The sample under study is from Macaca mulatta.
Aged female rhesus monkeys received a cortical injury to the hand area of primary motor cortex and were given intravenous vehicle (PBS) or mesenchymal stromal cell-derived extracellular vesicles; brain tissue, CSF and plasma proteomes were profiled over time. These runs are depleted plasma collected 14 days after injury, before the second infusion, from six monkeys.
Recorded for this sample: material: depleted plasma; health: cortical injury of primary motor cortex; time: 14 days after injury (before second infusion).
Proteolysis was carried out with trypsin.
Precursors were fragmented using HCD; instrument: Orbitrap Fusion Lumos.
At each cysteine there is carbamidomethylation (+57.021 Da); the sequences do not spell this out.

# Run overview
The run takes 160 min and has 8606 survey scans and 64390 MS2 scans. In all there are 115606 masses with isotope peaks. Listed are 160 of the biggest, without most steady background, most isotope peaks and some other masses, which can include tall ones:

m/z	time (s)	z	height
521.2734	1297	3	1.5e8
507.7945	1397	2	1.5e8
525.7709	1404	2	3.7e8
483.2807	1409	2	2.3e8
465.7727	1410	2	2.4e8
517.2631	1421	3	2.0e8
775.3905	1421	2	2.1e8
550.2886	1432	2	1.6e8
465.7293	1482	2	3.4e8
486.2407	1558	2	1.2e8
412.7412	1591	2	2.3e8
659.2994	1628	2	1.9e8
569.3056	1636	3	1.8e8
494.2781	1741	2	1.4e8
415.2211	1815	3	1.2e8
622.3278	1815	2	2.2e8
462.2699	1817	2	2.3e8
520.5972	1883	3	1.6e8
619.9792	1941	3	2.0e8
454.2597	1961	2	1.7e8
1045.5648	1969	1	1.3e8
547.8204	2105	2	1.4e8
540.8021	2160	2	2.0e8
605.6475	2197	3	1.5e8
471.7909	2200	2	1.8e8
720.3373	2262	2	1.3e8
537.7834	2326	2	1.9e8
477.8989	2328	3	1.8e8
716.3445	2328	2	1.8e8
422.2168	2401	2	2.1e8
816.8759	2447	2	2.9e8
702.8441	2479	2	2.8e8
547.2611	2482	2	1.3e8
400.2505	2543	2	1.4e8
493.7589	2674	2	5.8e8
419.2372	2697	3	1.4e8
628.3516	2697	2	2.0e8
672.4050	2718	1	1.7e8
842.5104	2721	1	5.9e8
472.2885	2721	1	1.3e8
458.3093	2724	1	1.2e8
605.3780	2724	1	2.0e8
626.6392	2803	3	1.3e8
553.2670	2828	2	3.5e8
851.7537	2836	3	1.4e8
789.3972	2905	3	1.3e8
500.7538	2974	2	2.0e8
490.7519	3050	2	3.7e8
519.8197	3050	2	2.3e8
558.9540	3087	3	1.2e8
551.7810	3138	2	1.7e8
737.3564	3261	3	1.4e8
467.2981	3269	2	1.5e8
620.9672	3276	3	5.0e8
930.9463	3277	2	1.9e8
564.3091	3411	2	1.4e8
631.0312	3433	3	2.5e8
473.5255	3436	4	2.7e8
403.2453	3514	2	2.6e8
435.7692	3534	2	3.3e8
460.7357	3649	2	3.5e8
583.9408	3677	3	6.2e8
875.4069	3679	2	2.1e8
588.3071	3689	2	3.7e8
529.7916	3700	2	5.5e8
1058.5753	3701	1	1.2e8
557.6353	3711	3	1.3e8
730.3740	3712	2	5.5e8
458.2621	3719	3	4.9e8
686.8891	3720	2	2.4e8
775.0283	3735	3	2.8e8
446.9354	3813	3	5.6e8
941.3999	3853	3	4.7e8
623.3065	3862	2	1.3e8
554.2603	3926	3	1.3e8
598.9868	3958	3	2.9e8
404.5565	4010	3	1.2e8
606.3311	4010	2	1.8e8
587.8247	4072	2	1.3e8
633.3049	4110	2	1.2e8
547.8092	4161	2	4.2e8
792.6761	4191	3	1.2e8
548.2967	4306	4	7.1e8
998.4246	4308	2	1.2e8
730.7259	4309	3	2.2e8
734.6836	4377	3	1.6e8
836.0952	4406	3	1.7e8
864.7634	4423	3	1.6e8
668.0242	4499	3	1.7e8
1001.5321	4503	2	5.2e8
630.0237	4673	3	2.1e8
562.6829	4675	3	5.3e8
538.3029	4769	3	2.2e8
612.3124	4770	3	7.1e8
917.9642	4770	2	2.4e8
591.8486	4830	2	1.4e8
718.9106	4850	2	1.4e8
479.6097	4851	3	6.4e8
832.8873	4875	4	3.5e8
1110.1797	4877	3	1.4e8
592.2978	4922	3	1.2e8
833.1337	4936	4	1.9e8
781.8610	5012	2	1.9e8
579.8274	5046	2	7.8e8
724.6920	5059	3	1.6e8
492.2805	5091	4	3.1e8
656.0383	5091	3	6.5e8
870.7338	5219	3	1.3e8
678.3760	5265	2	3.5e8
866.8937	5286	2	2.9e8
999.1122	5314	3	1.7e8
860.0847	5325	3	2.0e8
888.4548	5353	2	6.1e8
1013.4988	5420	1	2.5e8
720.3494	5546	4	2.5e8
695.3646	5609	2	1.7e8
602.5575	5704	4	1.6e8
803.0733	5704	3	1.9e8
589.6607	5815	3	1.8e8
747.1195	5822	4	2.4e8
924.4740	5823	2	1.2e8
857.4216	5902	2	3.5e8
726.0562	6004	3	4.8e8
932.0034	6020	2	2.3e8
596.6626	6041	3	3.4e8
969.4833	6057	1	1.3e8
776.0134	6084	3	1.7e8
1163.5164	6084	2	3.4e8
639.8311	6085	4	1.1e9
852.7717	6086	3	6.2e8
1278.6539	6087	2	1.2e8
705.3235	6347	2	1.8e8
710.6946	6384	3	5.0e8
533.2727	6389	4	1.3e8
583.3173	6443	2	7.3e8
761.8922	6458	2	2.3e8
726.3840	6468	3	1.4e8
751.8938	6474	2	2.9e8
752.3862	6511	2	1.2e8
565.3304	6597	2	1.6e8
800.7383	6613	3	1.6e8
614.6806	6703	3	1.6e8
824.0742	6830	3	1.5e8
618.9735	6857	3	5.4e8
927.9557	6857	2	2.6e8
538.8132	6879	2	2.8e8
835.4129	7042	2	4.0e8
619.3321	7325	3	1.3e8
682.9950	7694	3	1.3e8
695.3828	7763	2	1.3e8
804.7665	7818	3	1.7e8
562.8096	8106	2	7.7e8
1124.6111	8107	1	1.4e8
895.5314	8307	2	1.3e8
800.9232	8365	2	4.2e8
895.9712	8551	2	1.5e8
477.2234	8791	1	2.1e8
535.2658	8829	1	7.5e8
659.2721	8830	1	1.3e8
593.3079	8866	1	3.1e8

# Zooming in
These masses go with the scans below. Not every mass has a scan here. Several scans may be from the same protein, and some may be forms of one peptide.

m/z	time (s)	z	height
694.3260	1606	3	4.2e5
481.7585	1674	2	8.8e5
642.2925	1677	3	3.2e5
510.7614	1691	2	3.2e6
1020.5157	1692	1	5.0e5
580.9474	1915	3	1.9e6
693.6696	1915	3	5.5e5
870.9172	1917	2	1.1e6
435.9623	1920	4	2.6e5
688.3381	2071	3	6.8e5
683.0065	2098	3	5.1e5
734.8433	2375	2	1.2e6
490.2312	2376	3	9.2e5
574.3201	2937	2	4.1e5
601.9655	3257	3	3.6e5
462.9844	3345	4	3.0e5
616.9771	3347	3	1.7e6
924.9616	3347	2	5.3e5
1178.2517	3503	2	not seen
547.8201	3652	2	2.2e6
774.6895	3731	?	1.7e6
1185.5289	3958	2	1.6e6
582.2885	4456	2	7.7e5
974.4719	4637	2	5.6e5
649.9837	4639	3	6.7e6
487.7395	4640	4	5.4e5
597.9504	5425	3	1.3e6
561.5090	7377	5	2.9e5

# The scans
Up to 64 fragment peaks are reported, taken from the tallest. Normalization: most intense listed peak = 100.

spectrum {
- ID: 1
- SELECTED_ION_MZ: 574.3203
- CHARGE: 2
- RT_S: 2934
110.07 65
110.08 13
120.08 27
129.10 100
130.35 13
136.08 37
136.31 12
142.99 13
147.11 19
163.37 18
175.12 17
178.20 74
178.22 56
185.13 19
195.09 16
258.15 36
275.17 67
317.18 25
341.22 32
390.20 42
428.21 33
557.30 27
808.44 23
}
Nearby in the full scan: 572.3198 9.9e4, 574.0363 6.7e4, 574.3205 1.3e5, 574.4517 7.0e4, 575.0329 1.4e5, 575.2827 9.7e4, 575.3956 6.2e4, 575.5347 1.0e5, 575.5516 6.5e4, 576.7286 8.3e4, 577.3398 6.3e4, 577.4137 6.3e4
Peptide call: unknown

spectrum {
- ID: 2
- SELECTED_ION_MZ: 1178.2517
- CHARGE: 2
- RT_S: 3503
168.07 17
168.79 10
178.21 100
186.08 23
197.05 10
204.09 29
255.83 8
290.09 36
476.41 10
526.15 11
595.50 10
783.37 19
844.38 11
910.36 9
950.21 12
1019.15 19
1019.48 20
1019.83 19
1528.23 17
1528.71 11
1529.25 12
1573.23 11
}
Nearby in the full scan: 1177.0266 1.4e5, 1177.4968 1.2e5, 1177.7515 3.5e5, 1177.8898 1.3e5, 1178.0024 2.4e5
Peptide call: unknown

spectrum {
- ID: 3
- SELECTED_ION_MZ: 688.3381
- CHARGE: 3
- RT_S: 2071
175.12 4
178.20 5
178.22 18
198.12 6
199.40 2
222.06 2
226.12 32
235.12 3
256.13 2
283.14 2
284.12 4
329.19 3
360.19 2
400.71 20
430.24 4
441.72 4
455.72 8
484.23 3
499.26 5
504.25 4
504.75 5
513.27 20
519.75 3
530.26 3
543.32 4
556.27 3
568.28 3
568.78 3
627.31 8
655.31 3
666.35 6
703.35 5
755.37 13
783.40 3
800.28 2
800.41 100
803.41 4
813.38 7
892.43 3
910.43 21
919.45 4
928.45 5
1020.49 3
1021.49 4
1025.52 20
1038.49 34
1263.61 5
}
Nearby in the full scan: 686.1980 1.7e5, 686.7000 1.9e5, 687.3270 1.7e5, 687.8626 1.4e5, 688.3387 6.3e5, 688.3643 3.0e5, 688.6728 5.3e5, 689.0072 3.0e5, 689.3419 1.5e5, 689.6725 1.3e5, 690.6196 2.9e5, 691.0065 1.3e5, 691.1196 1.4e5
Peptide call: no peptide assigned

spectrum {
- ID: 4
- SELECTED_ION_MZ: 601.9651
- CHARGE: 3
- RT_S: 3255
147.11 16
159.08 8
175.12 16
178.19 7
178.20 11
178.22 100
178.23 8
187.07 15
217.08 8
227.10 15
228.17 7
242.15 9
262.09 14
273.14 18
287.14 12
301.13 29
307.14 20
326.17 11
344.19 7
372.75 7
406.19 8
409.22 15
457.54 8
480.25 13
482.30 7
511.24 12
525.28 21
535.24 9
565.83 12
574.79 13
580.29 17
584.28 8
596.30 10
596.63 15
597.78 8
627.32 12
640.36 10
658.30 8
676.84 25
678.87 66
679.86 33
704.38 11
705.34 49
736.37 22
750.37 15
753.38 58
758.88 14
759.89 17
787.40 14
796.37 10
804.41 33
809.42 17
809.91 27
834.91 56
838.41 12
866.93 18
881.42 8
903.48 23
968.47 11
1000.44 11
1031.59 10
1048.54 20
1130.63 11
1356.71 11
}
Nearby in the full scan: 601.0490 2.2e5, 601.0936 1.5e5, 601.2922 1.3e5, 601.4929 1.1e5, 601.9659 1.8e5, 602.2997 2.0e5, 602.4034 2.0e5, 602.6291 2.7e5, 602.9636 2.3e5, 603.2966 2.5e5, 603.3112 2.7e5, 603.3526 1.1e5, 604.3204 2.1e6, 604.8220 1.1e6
Peptide call: ADTCPEVKVVGLEGSDK
How sure: very strong, 99%
Protein: Ficolin 2 (LOC100427524, F7BQZ1)
Matched peaks: y1 at 147.11, y4 at 406.19, y5 at 535.24, y7 at 705.34, y8 at 804.41, y9 at 903.48, y10 at 1031.59, y11 at 1130.63, y11^2 at 565.83, y13 at 1356.71, y13^2 at 678.87, y14^2 at 758.88, y15^2 at 809.42, y16^2 at 866.93, b2 at 187.07, y8-NH3 at 787.40, y14-NH3^2 at 750.37, a2 at 159.08, internal PEV at 326.17

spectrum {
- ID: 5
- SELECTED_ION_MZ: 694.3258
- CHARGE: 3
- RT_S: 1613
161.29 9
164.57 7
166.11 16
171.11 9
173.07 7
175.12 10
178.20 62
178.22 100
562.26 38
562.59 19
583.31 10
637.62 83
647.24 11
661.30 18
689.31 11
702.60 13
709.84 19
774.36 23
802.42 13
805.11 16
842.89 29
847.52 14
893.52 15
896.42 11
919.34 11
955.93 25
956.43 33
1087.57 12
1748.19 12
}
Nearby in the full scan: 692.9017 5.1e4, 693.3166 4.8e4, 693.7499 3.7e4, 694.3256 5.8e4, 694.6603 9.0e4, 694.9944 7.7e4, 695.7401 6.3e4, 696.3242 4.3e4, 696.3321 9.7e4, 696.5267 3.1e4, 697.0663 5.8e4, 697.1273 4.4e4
Peptide call: VAPEHEGHYVCEVQDRR
How sure: strong, 90%
Protein: Vascular endothelial growth factor receptor 3 (FLT4, F6YJD2)
Matched peaks: y1 at 175.12, y2^2 at 166.11, y6 at 802.42, y11^2 at 709.84, y12^2 at 774.36, y13^2 at 842.89, y15^2 at 955.93, y15^3 at 637.62, y16^3 at 661.30, b2 at 171.11, y15^2 iso1 at 956.43

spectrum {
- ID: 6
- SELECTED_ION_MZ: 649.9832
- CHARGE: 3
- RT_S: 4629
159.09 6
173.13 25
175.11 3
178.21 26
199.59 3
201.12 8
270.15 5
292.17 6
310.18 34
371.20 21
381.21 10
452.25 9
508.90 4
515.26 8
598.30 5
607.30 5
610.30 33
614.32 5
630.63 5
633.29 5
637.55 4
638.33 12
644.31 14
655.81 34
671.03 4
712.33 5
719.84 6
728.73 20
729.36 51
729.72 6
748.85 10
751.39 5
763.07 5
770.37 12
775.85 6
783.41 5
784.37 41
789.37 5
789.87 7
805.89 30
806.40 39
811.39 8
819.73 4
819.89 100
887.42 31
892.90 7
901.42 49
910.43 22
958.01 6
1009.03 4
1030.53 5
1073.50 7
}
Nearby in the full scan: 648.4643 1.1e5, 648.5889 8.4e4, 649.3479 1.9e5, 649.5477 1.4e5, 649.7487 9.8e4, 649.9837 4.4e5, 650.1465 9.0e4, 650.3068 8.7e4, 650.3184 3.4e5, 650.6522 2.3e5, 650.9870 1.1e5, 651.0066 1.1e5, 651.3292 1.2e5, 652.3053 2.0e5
Peptide call: RVDGSVDFYRDWAAYK
How sure: very strong, 99%
Protein: Ficolin 2 (LOC100427524, F7BQZ1)
Matched peaks: y2 at 310.18, y3 at 381.21, y4 at 452.25, y5 at 638.33, y9^2 at 610.30, y13^2 at 789.37, b3 at 371.20, b5 at 515.26, b7 at 729.36, b10^2 at 598.30, b11^2 at 655.81, b12^2 at 748.85, b13^2 at 784.37, b14^2 at 819.89, b15^2 at 901.42, y2-H2O at 292.17, y15-H2O^2 at 887.42, b7-NH3 at 712.33, b13-NH3^2 at 775.85, b15-NH3^2 at 892.90, p-NH3^3 at 644.31, imm W at 159.09, y13^2 iso1 at 789.87

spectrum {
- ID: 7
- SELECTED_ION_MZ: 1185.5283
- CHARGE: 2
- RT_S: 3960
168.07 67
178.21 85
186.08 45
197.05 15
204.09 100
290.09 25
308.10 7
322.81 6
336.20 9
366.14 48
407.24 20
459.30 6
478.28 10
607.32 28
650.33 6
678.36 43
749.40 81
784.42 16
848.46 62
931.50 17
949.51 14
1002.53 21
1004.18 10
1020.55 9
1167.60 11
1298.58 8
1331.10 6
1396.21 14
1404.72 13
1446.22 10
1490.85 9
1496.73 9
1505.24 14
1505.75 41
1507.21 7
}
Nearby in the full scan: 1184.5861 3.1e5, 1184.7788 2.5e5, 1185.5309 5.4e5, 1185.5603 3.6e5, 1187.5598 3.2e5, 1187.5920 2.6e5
Peptide call: unidentified

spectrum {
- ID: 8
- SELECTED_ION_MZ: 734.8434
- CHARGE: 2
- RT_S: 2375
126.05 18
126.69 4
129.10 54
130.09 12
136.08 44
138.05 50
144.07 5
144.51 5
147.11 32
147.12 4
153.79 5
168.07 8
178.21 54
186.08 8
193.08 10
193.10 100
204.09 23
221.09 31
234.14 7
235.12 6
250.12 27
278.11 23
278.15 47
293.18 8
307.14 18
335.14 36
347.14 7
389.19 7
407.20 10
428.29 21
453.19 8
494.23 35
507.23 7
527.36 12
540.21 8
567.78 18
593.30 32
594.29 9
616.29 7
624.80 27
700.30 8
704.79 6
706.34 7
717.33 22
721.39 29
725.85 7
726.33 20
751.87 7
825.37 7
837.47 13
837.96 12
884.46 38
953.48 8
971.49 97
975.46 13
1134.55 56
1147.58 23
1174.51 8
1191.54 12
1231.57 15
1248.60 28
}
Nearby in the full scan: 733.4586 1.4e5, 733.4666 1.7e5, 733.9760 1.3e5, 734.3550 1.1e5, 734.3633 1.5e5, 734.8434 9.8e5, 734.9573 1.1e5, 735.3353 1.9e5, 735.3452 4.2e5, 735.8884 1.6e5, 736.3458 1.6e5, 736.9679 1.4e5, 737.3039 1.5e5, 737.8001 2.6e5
Peptide call: GYNYSYKVSEMK
How sure: very strong, 99%
Protein: Ficolin 2 (LOC100427524, F7BQZ1)
Matched peaks: y1 at 147.11, y2 at 278.15, y3 at 407.20, y4 at 494.23, y5 at 593.30, y6 at 721.39, y7 at 884.46, y8 at 971.49, y9 at 1134.55, y9^2 at 567.78, y10 at 1248.60, y10^2 at 624.80, y11^2 at 706.34, b2 at 221.09, b3 at 335.14, b8 at 975.46, b10 at 1191.54, y1-H2O at 129.10, y1-NH3 at 130.09, y3-H2O at 389.19, y8-H2O at 953.48, y10-NH3 at 1231.57, y10-NH3^2 at 616.29, b10-NH3 at 1174.51, a2 at 193.10, a3 at 307.14, p-NH3^2 at 726.33, internal YN-CO at 250.12, internal YN at 278.11, imm Y at 136.08

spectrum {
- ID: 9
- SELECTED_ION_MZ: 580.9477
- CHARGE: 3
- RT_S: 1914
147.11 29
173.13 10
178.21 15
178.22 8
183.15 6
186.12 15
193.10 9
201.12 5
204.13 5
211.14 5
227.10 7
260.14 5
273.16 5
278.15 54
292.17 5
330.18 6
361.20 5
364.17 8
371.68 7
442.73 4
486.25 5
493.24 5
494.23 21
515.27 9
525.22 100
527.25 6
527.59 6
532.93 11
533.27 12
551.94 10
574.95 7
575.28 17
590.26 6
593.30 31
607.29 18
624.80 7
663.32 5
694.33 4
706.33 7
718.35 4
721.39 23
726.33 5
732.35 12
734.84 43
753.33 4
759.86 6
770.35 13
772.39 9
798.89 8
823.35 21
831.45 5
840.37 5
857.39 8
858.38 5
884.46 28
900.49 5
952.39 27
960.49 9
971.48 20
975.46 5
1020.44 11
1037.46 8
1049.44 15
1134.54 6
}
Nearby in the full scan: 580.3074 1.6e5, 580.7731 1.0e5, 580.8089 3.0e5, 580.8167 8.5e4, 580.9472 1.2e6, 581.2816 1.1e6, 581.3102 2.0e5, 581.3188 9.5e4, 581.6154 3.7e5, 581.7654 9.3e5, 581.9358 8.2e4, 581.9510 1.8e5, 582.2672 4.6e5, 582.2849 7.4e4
Compared with scan 8, the neutral mass is about 272.15 Da heavier. Recurring here: that scan's y4, y5, y6, y7, y8, y9, y10^2 and y11^2. Shifted by that mass: scan 8's b2 to 493.24 (b5 here), b3 to 607.29 (b6 here).
Peptide call: SGKGYNYSYKVSEMK
How sure: very strong, 99%
Protein: Ficolin 2 (LOC100427524, F7BQZ1)
Matched peaks: y1 at 147.11, y2 at 278.15, y4 at 494.23, y5 at 593.30, y6 at 721.39, y6^2 at 361.20, y7 at 884.46, y7^2 at 442.73, y8 at 971.48, y8^2 at 486.25, y9 at 1134.54, y10^2 at 624.80, y11^2 at 706.33, y12^2 at 734.84, y13^2 at 798.89, y13^3 at 532.93, y14^3 at 551.94, b3 at 273.16, b4 at 330.18, b5 at 493.24, b6 at 607.29, b7 at 770.35, b8 at 857.39, b9 at 1020.44, b13^2 at 732.35, y2-H2O at 260.14, y12-NH3^2 at 726.33, b6-NH3 at 590.26, b7-NH3 at 753.33, b8-NH3 at 840.37, p-H2O^3 at 574.95, p-NH3^3 at 575.28, internal GK at 186.12, internal YK at 292.17, y13^3 iso1 at 533.27

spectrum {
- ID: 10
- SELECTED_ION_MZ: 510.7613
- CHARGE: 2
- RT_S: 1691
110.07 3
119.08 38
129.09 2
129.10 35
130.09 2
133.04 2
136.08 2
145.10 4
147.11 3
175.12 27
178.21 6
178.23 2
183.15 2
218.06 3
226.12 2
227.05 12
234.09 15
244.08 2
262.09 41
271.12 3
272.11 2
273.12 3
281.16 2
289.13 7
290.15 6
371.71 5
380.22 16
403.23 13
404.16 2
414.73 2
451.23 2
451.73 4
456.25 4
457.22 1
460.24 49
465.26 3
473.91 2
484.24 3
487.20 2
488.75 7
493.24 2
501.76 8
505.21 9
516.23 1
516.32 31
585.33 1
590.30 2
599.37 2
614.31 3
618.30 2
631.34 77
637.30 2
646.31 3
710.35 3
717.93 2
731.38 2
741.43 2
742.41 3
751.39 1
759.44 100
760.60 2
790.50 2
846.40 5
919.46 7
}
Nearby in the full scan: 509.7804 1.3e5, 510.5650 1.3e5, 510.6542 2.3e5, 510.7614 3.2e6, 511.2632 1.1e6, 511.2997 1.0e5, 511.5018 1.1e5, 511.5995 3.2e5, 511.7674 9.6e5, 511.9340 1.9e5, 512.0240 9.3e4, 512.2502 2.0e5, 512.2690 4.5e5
Peptide call: TCKDLLDR
How sure: very strong, 99%
Protein: Ficolin 2 (LOC100427524, F7BQZ1)
Matched peaks: y1 at 175.12, y2 at 290.15, y3 at 403.23, y4 at 516.32, y5 at 631.34, y6 at 759.44, y6^2 at 380.22, y7 at 919.46, y7^2 at 460.24, b2 at 262.09, b4 at 505.21, b6 at 731.38, b7 at 846.40, y2-NH3 at 273.12, y5-NH3 at 614.31, y6-H2O at 741.43, y6-NH3 at 742.41, y6-NH3^2 at 371.71, y7-H2O^2 at 451.23, y7-NH3^2 at 451.73, b2-H2O at 244.08, b4-H2O at 487.20, a2 at 234.09, p-H2O^2 at 501.76, internal CK at 289.13, internal CKD at 404.16, imm C(cam) at 133.04

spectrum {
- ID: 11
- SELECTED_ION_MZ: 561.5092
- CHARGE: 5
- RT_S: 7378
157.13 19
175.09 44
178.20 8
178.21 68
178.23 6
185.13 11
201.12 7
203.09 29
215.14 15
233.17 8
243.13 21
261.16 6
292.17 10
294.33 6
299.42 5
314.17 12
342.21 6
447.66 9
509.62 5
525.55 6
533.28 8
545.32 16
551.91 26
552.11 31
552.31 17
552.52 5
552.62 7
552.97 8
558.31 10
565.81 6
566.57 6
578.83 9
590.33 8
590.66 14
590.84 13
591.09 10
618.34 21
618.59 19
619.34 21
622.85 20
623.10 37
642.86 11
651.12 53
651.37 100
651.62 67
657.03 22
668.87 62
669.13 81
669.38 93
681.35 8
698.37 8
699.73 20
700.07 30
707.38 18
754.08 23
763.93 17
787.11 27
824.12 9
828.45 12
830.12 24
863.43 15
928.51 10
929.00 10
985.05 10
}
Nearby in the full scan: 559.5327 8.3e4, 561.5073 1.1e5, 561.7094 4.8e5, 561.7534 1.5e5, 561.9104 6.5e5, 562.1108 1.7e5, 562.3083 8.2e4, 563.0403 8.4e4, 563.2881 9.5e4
Peptide call: none found

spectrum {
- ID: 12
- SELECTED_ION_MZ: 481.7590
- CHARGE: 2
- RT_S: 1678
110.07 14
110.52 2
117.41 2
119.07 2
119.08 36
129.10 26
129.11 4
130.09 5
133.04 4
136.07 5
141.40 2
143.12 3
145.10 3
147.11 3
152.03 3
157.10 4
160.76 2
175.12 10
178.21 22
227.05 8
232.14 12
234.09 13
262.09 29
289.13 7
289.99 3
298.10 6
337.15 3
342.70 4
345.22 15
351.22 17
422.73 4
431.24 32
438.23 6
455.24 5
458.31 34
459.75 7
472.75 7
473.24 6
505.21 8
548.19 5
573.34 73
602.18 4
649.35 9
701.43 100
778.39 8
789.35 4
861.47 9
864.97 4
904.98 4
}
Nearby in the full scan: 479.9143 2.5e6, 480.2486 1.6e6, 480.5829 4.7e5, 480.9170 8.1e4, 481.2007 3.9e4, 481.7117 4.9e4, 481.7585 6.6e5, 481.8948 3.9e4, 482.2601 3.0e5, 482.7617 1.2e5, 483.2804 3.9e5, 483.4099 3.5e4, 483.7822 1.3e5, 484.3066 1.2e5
Peptide call: TCKDLLGR
How sure: very strong, 99%
Protein: a variant or close relative of Ficolin 2 (LOC100427524, F7BQZ1)
Matched peaks: y1 at 175.12, y2 at 232.14, y3 at 345.22, y4 at 458.31, y5 at 573.34, y6 at 701.43, y6^2 at 351.22, y7 at 861.47, y7^2 at 431.24, b2 at 262.09, b4 at 505.21, y6-NH3^2 at 342.70, a2 at 234.09, p-H2O^2 at 472.75, p-NH3^2 at 473.24, internal CK at 289.13, imm R at 129.11, imm C(cam) at 133.04

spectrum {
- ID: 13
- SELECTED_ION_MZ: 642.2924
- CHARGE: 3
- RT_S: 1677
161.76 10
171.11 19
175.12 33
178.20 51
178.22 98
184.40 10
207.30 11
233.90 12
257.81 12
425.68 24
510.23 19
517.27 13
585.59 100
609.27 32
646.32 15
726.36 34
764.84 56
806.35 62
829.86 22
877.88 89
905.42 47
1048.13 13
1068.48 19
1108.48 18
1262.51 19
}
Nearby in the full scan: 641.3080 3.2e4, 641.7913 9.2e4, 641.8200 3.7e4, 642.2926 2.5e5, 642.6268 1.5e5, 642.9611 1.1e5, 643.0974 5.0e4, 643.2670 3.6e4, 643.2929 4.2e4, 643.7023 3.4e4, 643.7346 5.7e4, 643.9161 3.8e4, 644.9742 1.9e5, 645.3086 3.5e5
Against scan 5, the neutral mass is about 156.10 Da lighter. Recurring here: that scan's b2 and y1. Shifted by that mass, divided by the ion's charge: scan 5's y6 to 646.32 (y5 here), y13^2 to 764.84 (y12^2 here), y15^2 to 877.88 (y14^2 here), y15^3 to 585.59 (y14^3 here), y16^3 to 609.27 (y15^3 here).
Peptide call: VAPEHEGHYVCEVQDR
How sure: very strong, 99%
Protein: Vascular endothelial growth factor receptor 3 (FLT4, F6YJD2)
Matched peaks: y1 at 175.12, y4 at 517.27, y5 at 646.32, y6 at 806.35, y7 at 905.42, y8 at 1068.48, y12^2 at 764.84, y14^2 at 877.88, y14^3 at 585.59, y15^3 at 609.27, b2 at 171.11

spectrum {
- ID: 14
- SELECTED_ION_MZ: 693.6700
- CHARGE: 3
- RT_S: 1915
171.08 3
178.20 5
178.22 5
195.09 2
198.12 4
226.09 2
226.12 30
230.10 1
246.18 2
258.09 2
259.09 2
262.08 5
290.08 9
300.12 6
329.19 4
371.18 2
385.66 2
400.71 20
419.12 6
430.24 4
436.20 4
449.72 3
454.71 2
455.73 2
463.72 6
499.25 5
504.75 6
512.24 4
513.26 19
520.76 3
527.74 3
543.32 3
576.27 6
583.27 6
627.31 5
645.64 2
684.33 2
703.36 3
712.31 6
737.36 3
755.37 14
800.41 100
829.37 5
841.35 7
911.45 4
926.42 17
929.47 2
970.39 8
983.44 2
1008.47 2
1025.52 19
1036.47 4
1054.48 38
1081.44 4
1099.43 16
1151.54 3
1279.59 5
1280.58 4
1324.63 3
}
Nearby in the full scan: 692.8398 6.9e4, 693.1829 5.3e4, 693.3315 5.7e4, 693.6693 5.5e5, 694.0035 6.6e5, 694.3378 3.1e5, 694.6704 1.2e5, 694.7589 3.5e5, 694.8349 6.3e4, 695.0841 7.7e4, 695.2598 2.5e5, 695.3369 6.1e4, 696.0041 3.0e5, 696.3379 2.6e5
Peptide call: AGP(ox)P(ox)GSKGAP(ox)GEPQPCLTGPR
How sure: weak, 55%
Protein: Ficolin 2 (LOC100427524, F7BQZ1), if the peptide is right
Matched peaks: y3 at 329.19, y4 at 430.24, y5 at 543.32, y6 at 703.36, y7 at 800.41, y7^2 at 400.71, y9 at 1025.52, y9^2 at 513.26, y12 at 1324.63, b7 at 627.31, b8 at 684.33, b9 at 755.37, b12 at 1054.48, b12^2 at 527.74, b13 at 1151.54, b13^2 at 576.27, b14 at 1279.59, y8-NH3 at 911.45, y8-H2O^2 at 455.73, y9-NH3^2 at 504.75, b9-H2O at 737.36, b11-NH3^2 at 454.71, b12-H2O at 1036.47, internal GP(ox) at 171.08, internal PQ-CO at 198.12, internal PQ at 226.12, internal PC-CO at 230.10, internal PC at 258.09, internal P(ox)GE at 300.12, internal PCL at 371.18, internal P(ox)P(ox)GSK at 499.25

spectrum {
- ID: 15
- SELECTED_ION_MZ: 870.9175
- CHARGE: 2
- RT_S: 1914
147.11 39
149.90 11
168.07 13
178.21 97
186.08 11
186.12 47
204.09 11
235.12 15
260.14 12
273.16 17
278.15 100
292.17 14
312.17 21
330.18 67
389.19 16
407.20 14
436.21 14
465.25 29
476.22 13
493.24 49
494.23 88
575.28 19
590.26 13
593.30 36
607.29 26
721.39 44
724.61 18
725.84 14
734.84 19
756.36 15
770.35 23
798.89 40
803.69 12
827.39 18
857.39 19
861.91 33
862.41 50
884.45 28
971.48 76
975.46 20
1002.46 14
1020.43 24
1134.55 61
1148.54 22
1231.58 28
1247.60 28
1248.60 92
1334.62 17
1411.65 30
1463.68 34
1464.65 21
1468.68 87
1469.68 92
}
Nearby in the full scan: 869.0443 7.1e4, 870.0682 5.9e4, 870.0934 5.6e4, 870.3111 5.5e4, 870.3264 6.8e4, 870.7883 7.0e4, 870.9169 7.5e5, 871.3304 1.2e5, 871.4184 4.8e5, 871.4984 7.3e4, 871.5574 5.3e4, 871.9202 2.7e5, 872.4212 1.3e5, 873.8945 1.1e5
The same neutral mass as scan 9, in a different charge state and at about the same time. Recurring here: scan 9's y4, y5, y6, y7, y8, y9, y12^2 and y13^2.
Peptide call: SGKGYNYSYKVSEMK
How sure: very strong, 99%
Protein: Ficolin 2 (LOC100427524, F7BQZ1)
Matched peaks: y1 at 147.11, y2 at 278.15, y3 at 407.20, y4 at 494.23, y5 at 593.30, y6 at 721.39, y7 at 884.45, y8 at 971.48, y9 at 1134.55, y10 at 1248.60, y11 at 1411.65, y12 at 1468.68, y12^2 at 734.84, y13^2 at 798.89, y14^2 at 827.39, b3 at 273.16, b4 at 330.18, b5 at 493.24, b6 at 607.29, b7 at 770.35, b8 at 857.39, b9 at 1020.43, b10 at 1148.54, b11 at 1247.60, b12 at 1334.62, b13 at 1463.68, y2-H2O at 260.14, y3-H2O at 389.19, y4-H2O at 476.22, y5-H2O at 575.28, y10-NH3 at 1231.58, y12-H2O^2 at 725.84, b4-H2O at 312.17, b6-NH3 at 590.26, a5 at 465.25, p-H2O^2 at 861.91, p-NH3^2 at 862.41, internal GK at 186.12, internal YK at 292.17, y12 iso1 at 1469.68

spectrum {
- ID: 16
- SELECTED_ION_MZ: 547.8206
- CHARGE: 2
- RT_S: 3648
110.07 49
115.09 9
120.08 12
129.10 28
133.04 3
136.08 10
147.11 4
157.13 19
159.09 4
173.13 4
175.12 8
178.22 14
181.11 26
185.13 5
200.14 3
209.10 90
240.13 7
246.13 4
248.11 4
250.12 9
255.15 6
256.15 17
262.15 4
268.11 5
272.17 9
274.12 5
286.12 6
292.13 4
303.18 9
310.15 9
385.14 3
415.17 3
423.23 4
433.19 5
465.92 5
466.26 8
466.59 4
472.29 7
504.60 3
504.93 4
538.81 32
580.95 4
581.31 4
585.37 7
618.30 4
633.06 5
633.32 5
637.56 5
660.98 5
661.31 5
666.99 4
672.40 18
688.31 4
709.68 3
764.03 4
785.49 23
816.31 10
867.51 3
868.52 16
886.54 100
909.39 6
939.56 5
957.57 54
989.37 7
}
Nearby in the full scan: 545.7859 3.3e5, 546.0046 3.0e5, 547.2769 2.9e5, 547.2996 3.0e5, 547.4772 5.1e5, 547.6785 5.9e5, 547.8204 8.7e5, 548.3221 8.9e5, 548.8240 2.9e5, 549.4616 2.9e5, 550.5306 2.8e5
Peptide call: HATLSLSIPR
How sure: very strong, 99%
Protein: Vascular endothelial growth factor receptor 3 (FLT4, F6YJD2)
Matched peaks: y1 at 175.12, y2 at 272.17, y4 at 472.29, y5 at 585.37, y6 at 672.40, y7 at 785.49, y8 at 886.54, y9 at 957.57, b2 at 209.10, b3 at 310.15, b4 at 423.23, y2-NH3 at 255.15, y8-H2O at 868.52, y9-H2O at 939.56, a2 at 181.11, p-H2O^2 at 538.81, imm H at 110.07

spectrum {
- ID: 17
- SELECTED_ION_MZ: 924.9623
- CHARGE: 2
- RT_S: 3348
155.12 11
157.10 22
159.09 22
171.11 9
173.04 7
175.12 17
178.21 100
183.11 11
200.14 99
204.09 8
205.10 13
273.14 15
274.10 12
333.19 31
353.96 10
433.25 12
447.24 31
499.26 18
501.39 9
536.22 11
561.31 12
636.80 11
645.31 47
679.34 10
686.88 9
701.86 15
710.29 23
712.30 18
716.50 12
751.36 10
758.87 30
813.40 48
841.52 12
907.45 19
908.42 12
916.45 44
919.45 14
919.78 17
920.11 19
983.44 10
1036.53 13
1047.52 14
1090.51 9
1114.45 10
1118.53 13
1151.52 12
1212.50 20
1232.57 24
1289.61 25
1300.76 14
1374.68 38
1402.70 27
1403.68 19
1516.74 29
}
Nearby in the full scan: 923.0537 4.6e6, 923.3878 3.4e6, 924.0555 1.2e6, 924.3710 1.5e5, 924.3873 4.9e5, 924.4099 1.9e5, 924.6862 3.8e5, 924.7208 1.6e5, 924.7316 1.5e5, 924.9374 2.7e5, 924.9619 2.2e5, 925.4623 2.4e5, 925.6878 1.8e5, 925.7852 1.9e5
Peptide call: YLRGAHDSFANGINWK
How sure: very strong, 99%
Protein: Ficolin 2 (LOC100427524, F7BQZ1)
Matched peaks: y2 at 333.19, y3 at 447.24, y9 at 1036.53, b3 at 433.25, b5 at 561.31, b7 at 813.40, b9 at 1047.52, b10 at 1118.53, b11 at 1232.57, b12 at 1289.61, b12^2 at 645.31, b13 at 1402.70, b13^2 at 701.86, b14 at 1516.74, b14^2 at 758.87, b12-NH3^2 at 636.80, p-NH3^2 at 916.45, imm W at 159.09

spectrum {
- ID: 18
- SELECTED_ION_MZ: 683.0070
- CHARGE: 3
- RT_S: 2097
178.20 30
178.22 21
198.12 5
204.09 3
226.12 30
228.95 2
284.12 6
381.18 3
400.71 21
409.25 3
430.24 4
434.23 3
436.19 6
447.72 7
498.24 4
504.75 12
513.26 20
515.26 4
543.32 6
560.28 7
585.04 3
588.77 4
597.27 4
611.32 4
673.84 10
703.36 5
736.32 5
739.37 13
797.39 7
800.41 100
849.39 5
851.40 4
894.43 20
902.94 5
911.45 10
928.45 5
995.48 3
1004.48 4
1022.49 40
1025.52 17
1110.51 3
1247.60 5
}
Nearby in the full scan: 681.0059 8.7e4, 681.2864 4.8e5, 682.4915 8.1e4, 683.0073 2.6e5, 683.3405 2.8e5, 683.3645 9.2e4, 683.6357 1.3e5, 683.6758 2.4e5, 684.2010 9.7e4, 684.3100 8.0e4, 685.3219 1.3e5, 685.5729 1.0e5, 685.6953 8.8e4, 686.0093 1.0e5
Peptide call: AGPP(ox)GSKGAPGEPQPCLTGPR
How sure: very weak, 35%
Protein: Ficolin 2 (LOC100427524, F7BQZ1), if the peptide is right
Matched peaks: y4 at 430.24, y5 at 543.32, y6 at 703.36, y7 at 800.41, y7^2 at 400.71, y9 at 1025.52, y9^2 at 513.26, y18^2 at 911.45, b3 at 226.12, b7 at 611.32, b9 at 739.37, b12 at 1022.49, b13^2 at 560.28, b14 at 1247.60, y9-NH3^2 at 504.75, y18-NH3^2 at 902.94, b12-H2O at 1004.48, b18-NH3^2 at 851.40, a3 at 198.12, internal PGE at 284.12, internal PGEP at 381.18

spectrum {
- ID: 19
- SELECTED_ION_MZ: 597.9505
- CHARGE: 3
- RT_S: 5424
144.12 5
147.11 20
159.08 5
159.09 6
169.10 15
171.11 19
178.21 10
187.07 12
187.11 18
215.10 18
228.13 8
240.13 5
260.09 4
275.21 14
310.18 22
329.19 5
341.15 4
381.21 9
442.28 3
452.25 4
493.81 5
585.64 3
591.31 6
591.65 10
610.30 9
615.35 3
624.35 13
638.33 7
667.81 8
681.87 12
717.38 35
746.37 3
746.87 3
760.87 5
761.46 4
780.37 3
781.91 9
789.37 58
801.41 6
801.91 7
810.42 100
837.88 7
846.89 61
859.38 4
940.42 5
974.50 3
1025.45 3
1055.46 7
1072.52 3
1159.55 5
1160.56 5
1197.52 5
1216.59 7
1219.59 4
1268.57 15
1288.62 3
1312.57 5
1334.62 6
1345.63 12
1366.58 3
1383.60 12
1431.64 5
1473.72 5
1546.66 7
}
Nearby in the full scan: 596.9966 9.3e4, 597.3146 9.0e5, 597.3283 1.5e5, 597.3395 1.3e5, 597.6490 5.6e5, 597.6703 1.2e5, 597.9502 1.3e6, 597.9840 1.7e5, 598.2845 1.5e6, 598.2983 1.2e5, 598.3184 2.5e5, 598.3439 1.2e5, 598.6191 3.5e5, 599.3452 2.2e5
Compared with scan 6, the neutral mass is about 156.10 Da lighter. The peaks in common include that scan's y2, y3, y4, y5, y9^2 and y13^2. Shifted by that mass: scan 6's b3 to 215.10 (b2 here).
Peptide call: VDGSVDFYRDWAAYK
How sure: very strong, 99%
Protein: Ficolin 2 (LOC100427524, F7BQZ1)
Matched peaks: y1 at 147.11, y2 at 310.18, y3 at 381.21, y4 at 452.25, y5 at 638.33, y8 at 1072.52, y9 at 1219.59, y9^2 at 610.30, y10 at 1334.62, y10^2 at 667.81, y12^2 at 760.87, y13^2 at 789.37, y14^2 at 846.89, b2 at 215.10, y13-H2O^2 at 780.37, y14-H2O^2 at 837.88, b4-H2O at 341.15, a2 at 187.11, internal DGS at 260.09, imm W at 159.09

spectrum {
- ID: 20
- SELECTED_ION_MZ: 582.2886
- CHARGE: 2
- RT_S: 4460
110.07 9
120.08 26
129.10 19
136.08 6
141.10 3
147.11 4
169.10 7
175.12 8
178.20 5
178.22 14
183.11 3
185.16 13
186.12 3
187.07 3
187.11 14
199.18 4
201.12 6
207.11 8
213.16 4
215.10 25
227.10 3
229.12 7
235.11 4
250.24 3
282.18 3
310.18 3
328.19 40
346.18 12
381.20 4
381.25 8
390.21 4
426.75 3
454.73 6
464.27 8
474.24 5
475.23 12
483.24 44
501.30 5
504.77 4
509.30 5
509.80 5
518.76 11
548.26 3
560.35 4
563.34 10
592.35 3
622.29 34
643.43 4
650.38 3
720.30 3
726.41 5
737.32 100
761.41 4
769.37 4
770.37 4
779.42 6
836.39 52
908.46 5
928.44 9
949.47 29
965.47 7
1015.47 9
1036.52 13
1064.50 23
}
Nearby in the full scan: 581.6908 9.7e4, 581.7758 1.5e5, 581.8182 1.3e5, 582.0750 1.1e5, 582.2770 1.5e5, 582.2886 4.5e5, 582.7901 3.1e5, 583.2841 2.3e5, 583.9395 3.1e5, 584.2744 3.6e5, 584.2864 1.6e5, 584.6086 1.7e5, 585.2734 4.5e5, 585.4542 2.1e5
Peptide call: VDLVDFEGNR
How sure: very strong, 99%
Protein: a variant or close relative of Ficolin 2 (LOC100427524, F7BQZ1)
Matched peaks: y1 at 175.12, y3 at 346.18, y4 at 475.23, y5 at 622.29, y6 at 737.32, y7 at 836.39, y8 at 949.47, y9 at 1064.50, b2 at 215.10, b3 at 328.19, y6-NH3 at 720.30, b3-H2O at 310.18, a2 at 187.11, internal LV-CO at 185.16, internal EG at 187.07, internal DL-CO at 201.12, internal LV at 213.16, internal DL at 229.12, imm F at 120.08

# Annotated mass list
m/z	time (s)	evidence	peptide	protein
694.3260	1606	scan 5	VAPEHEGHYVCEVQDRR	FLT4
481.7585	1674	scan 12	TCKDLLGR	a variant or close relative of Ficolin 2 (F7BQZ1)
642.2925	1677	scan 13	VAPEHEGHYVCEVQDR	FLT4
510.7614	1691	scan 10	TCKDLLDR	Ficolin 2 (F7BQZ1)
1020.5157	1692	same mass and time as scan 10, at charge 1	TCKDLLDR	Ficolin 2 (F7BQZ1)
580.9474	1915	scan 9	SGKGYNYSYKVSEMK	Ficolin 2 (F7BQZ1)
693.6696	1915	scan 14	AGP(ox)P(ox)GSKGAP(ox)GEPQPCLTGPR (uncertain)	Ficolin 2 (F7BQZ1), if the peptide is right
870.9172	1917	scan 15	SGKGYNYSYKVSEMK	Ficolin 2 (F7BQZ1)
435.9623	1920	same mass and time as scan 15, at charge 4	SGKGYNYSYKVSEMK	Ficolin 2 (F7BQZ1)
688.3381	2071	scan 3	unlabelled	-
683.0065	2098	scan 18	AGPP(ox)GSKGAPGEPQPCLTGPR (only a guess)	Ficolin 2 (F7BQZ1), if the peptide is right
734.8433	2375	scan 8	GYNYSYKVSEMK	Ficolin 2 (F7BQZ1)
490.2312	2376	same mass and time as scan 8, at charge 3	GYNYSYKVSEMK	Ficolin 2 (F7BQZ1)
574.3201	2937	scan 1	unlabelled	-
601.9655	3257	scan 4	ADTCPEVKVVGLEGSDK	Ficolin 2 (F7BQZ1)
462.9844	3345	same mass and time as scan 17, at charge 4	YLRGAHDSFANGINWK	Ficolin 2 (F7BQZ1)
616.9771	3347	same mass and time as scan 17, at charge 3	YLRGAHDSFANGINWK	Ficolin 2 (F7BQZ1)
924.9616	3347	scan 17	YLRGAHDSFANGINWK	Ficolin 2 (F7BQZ1)
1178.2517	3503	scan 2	unlabelled	-
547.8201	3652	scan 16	HATLSLSIPR	FLT4
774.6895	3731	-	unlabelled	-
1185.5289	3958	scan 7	unlabelled	-
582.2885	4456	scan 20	VDLVDFEGNR	a variant or close relative of Ficolin 2 (F7BQZ1)
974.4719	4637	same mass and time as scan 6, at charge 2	RVDGSVDFYRDWAAYK	Ficolin 2 (F7BQZ1)
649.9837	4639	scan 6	RVDGSVDFYRDWAAYK	Ficolin 2 (F7BQZ1)
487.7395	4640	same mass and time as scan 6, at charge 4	RVDGSVDFYRDWAAYK	Ficolin 2 (F7BQZ1)
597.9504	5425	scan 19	VDGSVDFYRDWAAYK	Ficolin 2 (F7BQZ1)
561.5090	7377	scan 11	unlabelled	-

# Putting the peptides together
- Scans 4, 6, 8, 9, 10, 12, 15, 17, 19 and 20: 9 peptides of Ficolin 2 (LOC100427524, F7BQZ1) or of its close relatives. Scans 14 and 18 may belong here too.
- Scans 5, 13 and 16: 3 peptides of Vascular endothelial growth factor receptor 3 (FLT4, F6YJD2). These scans cover residues 633-659 of its 1362 residues.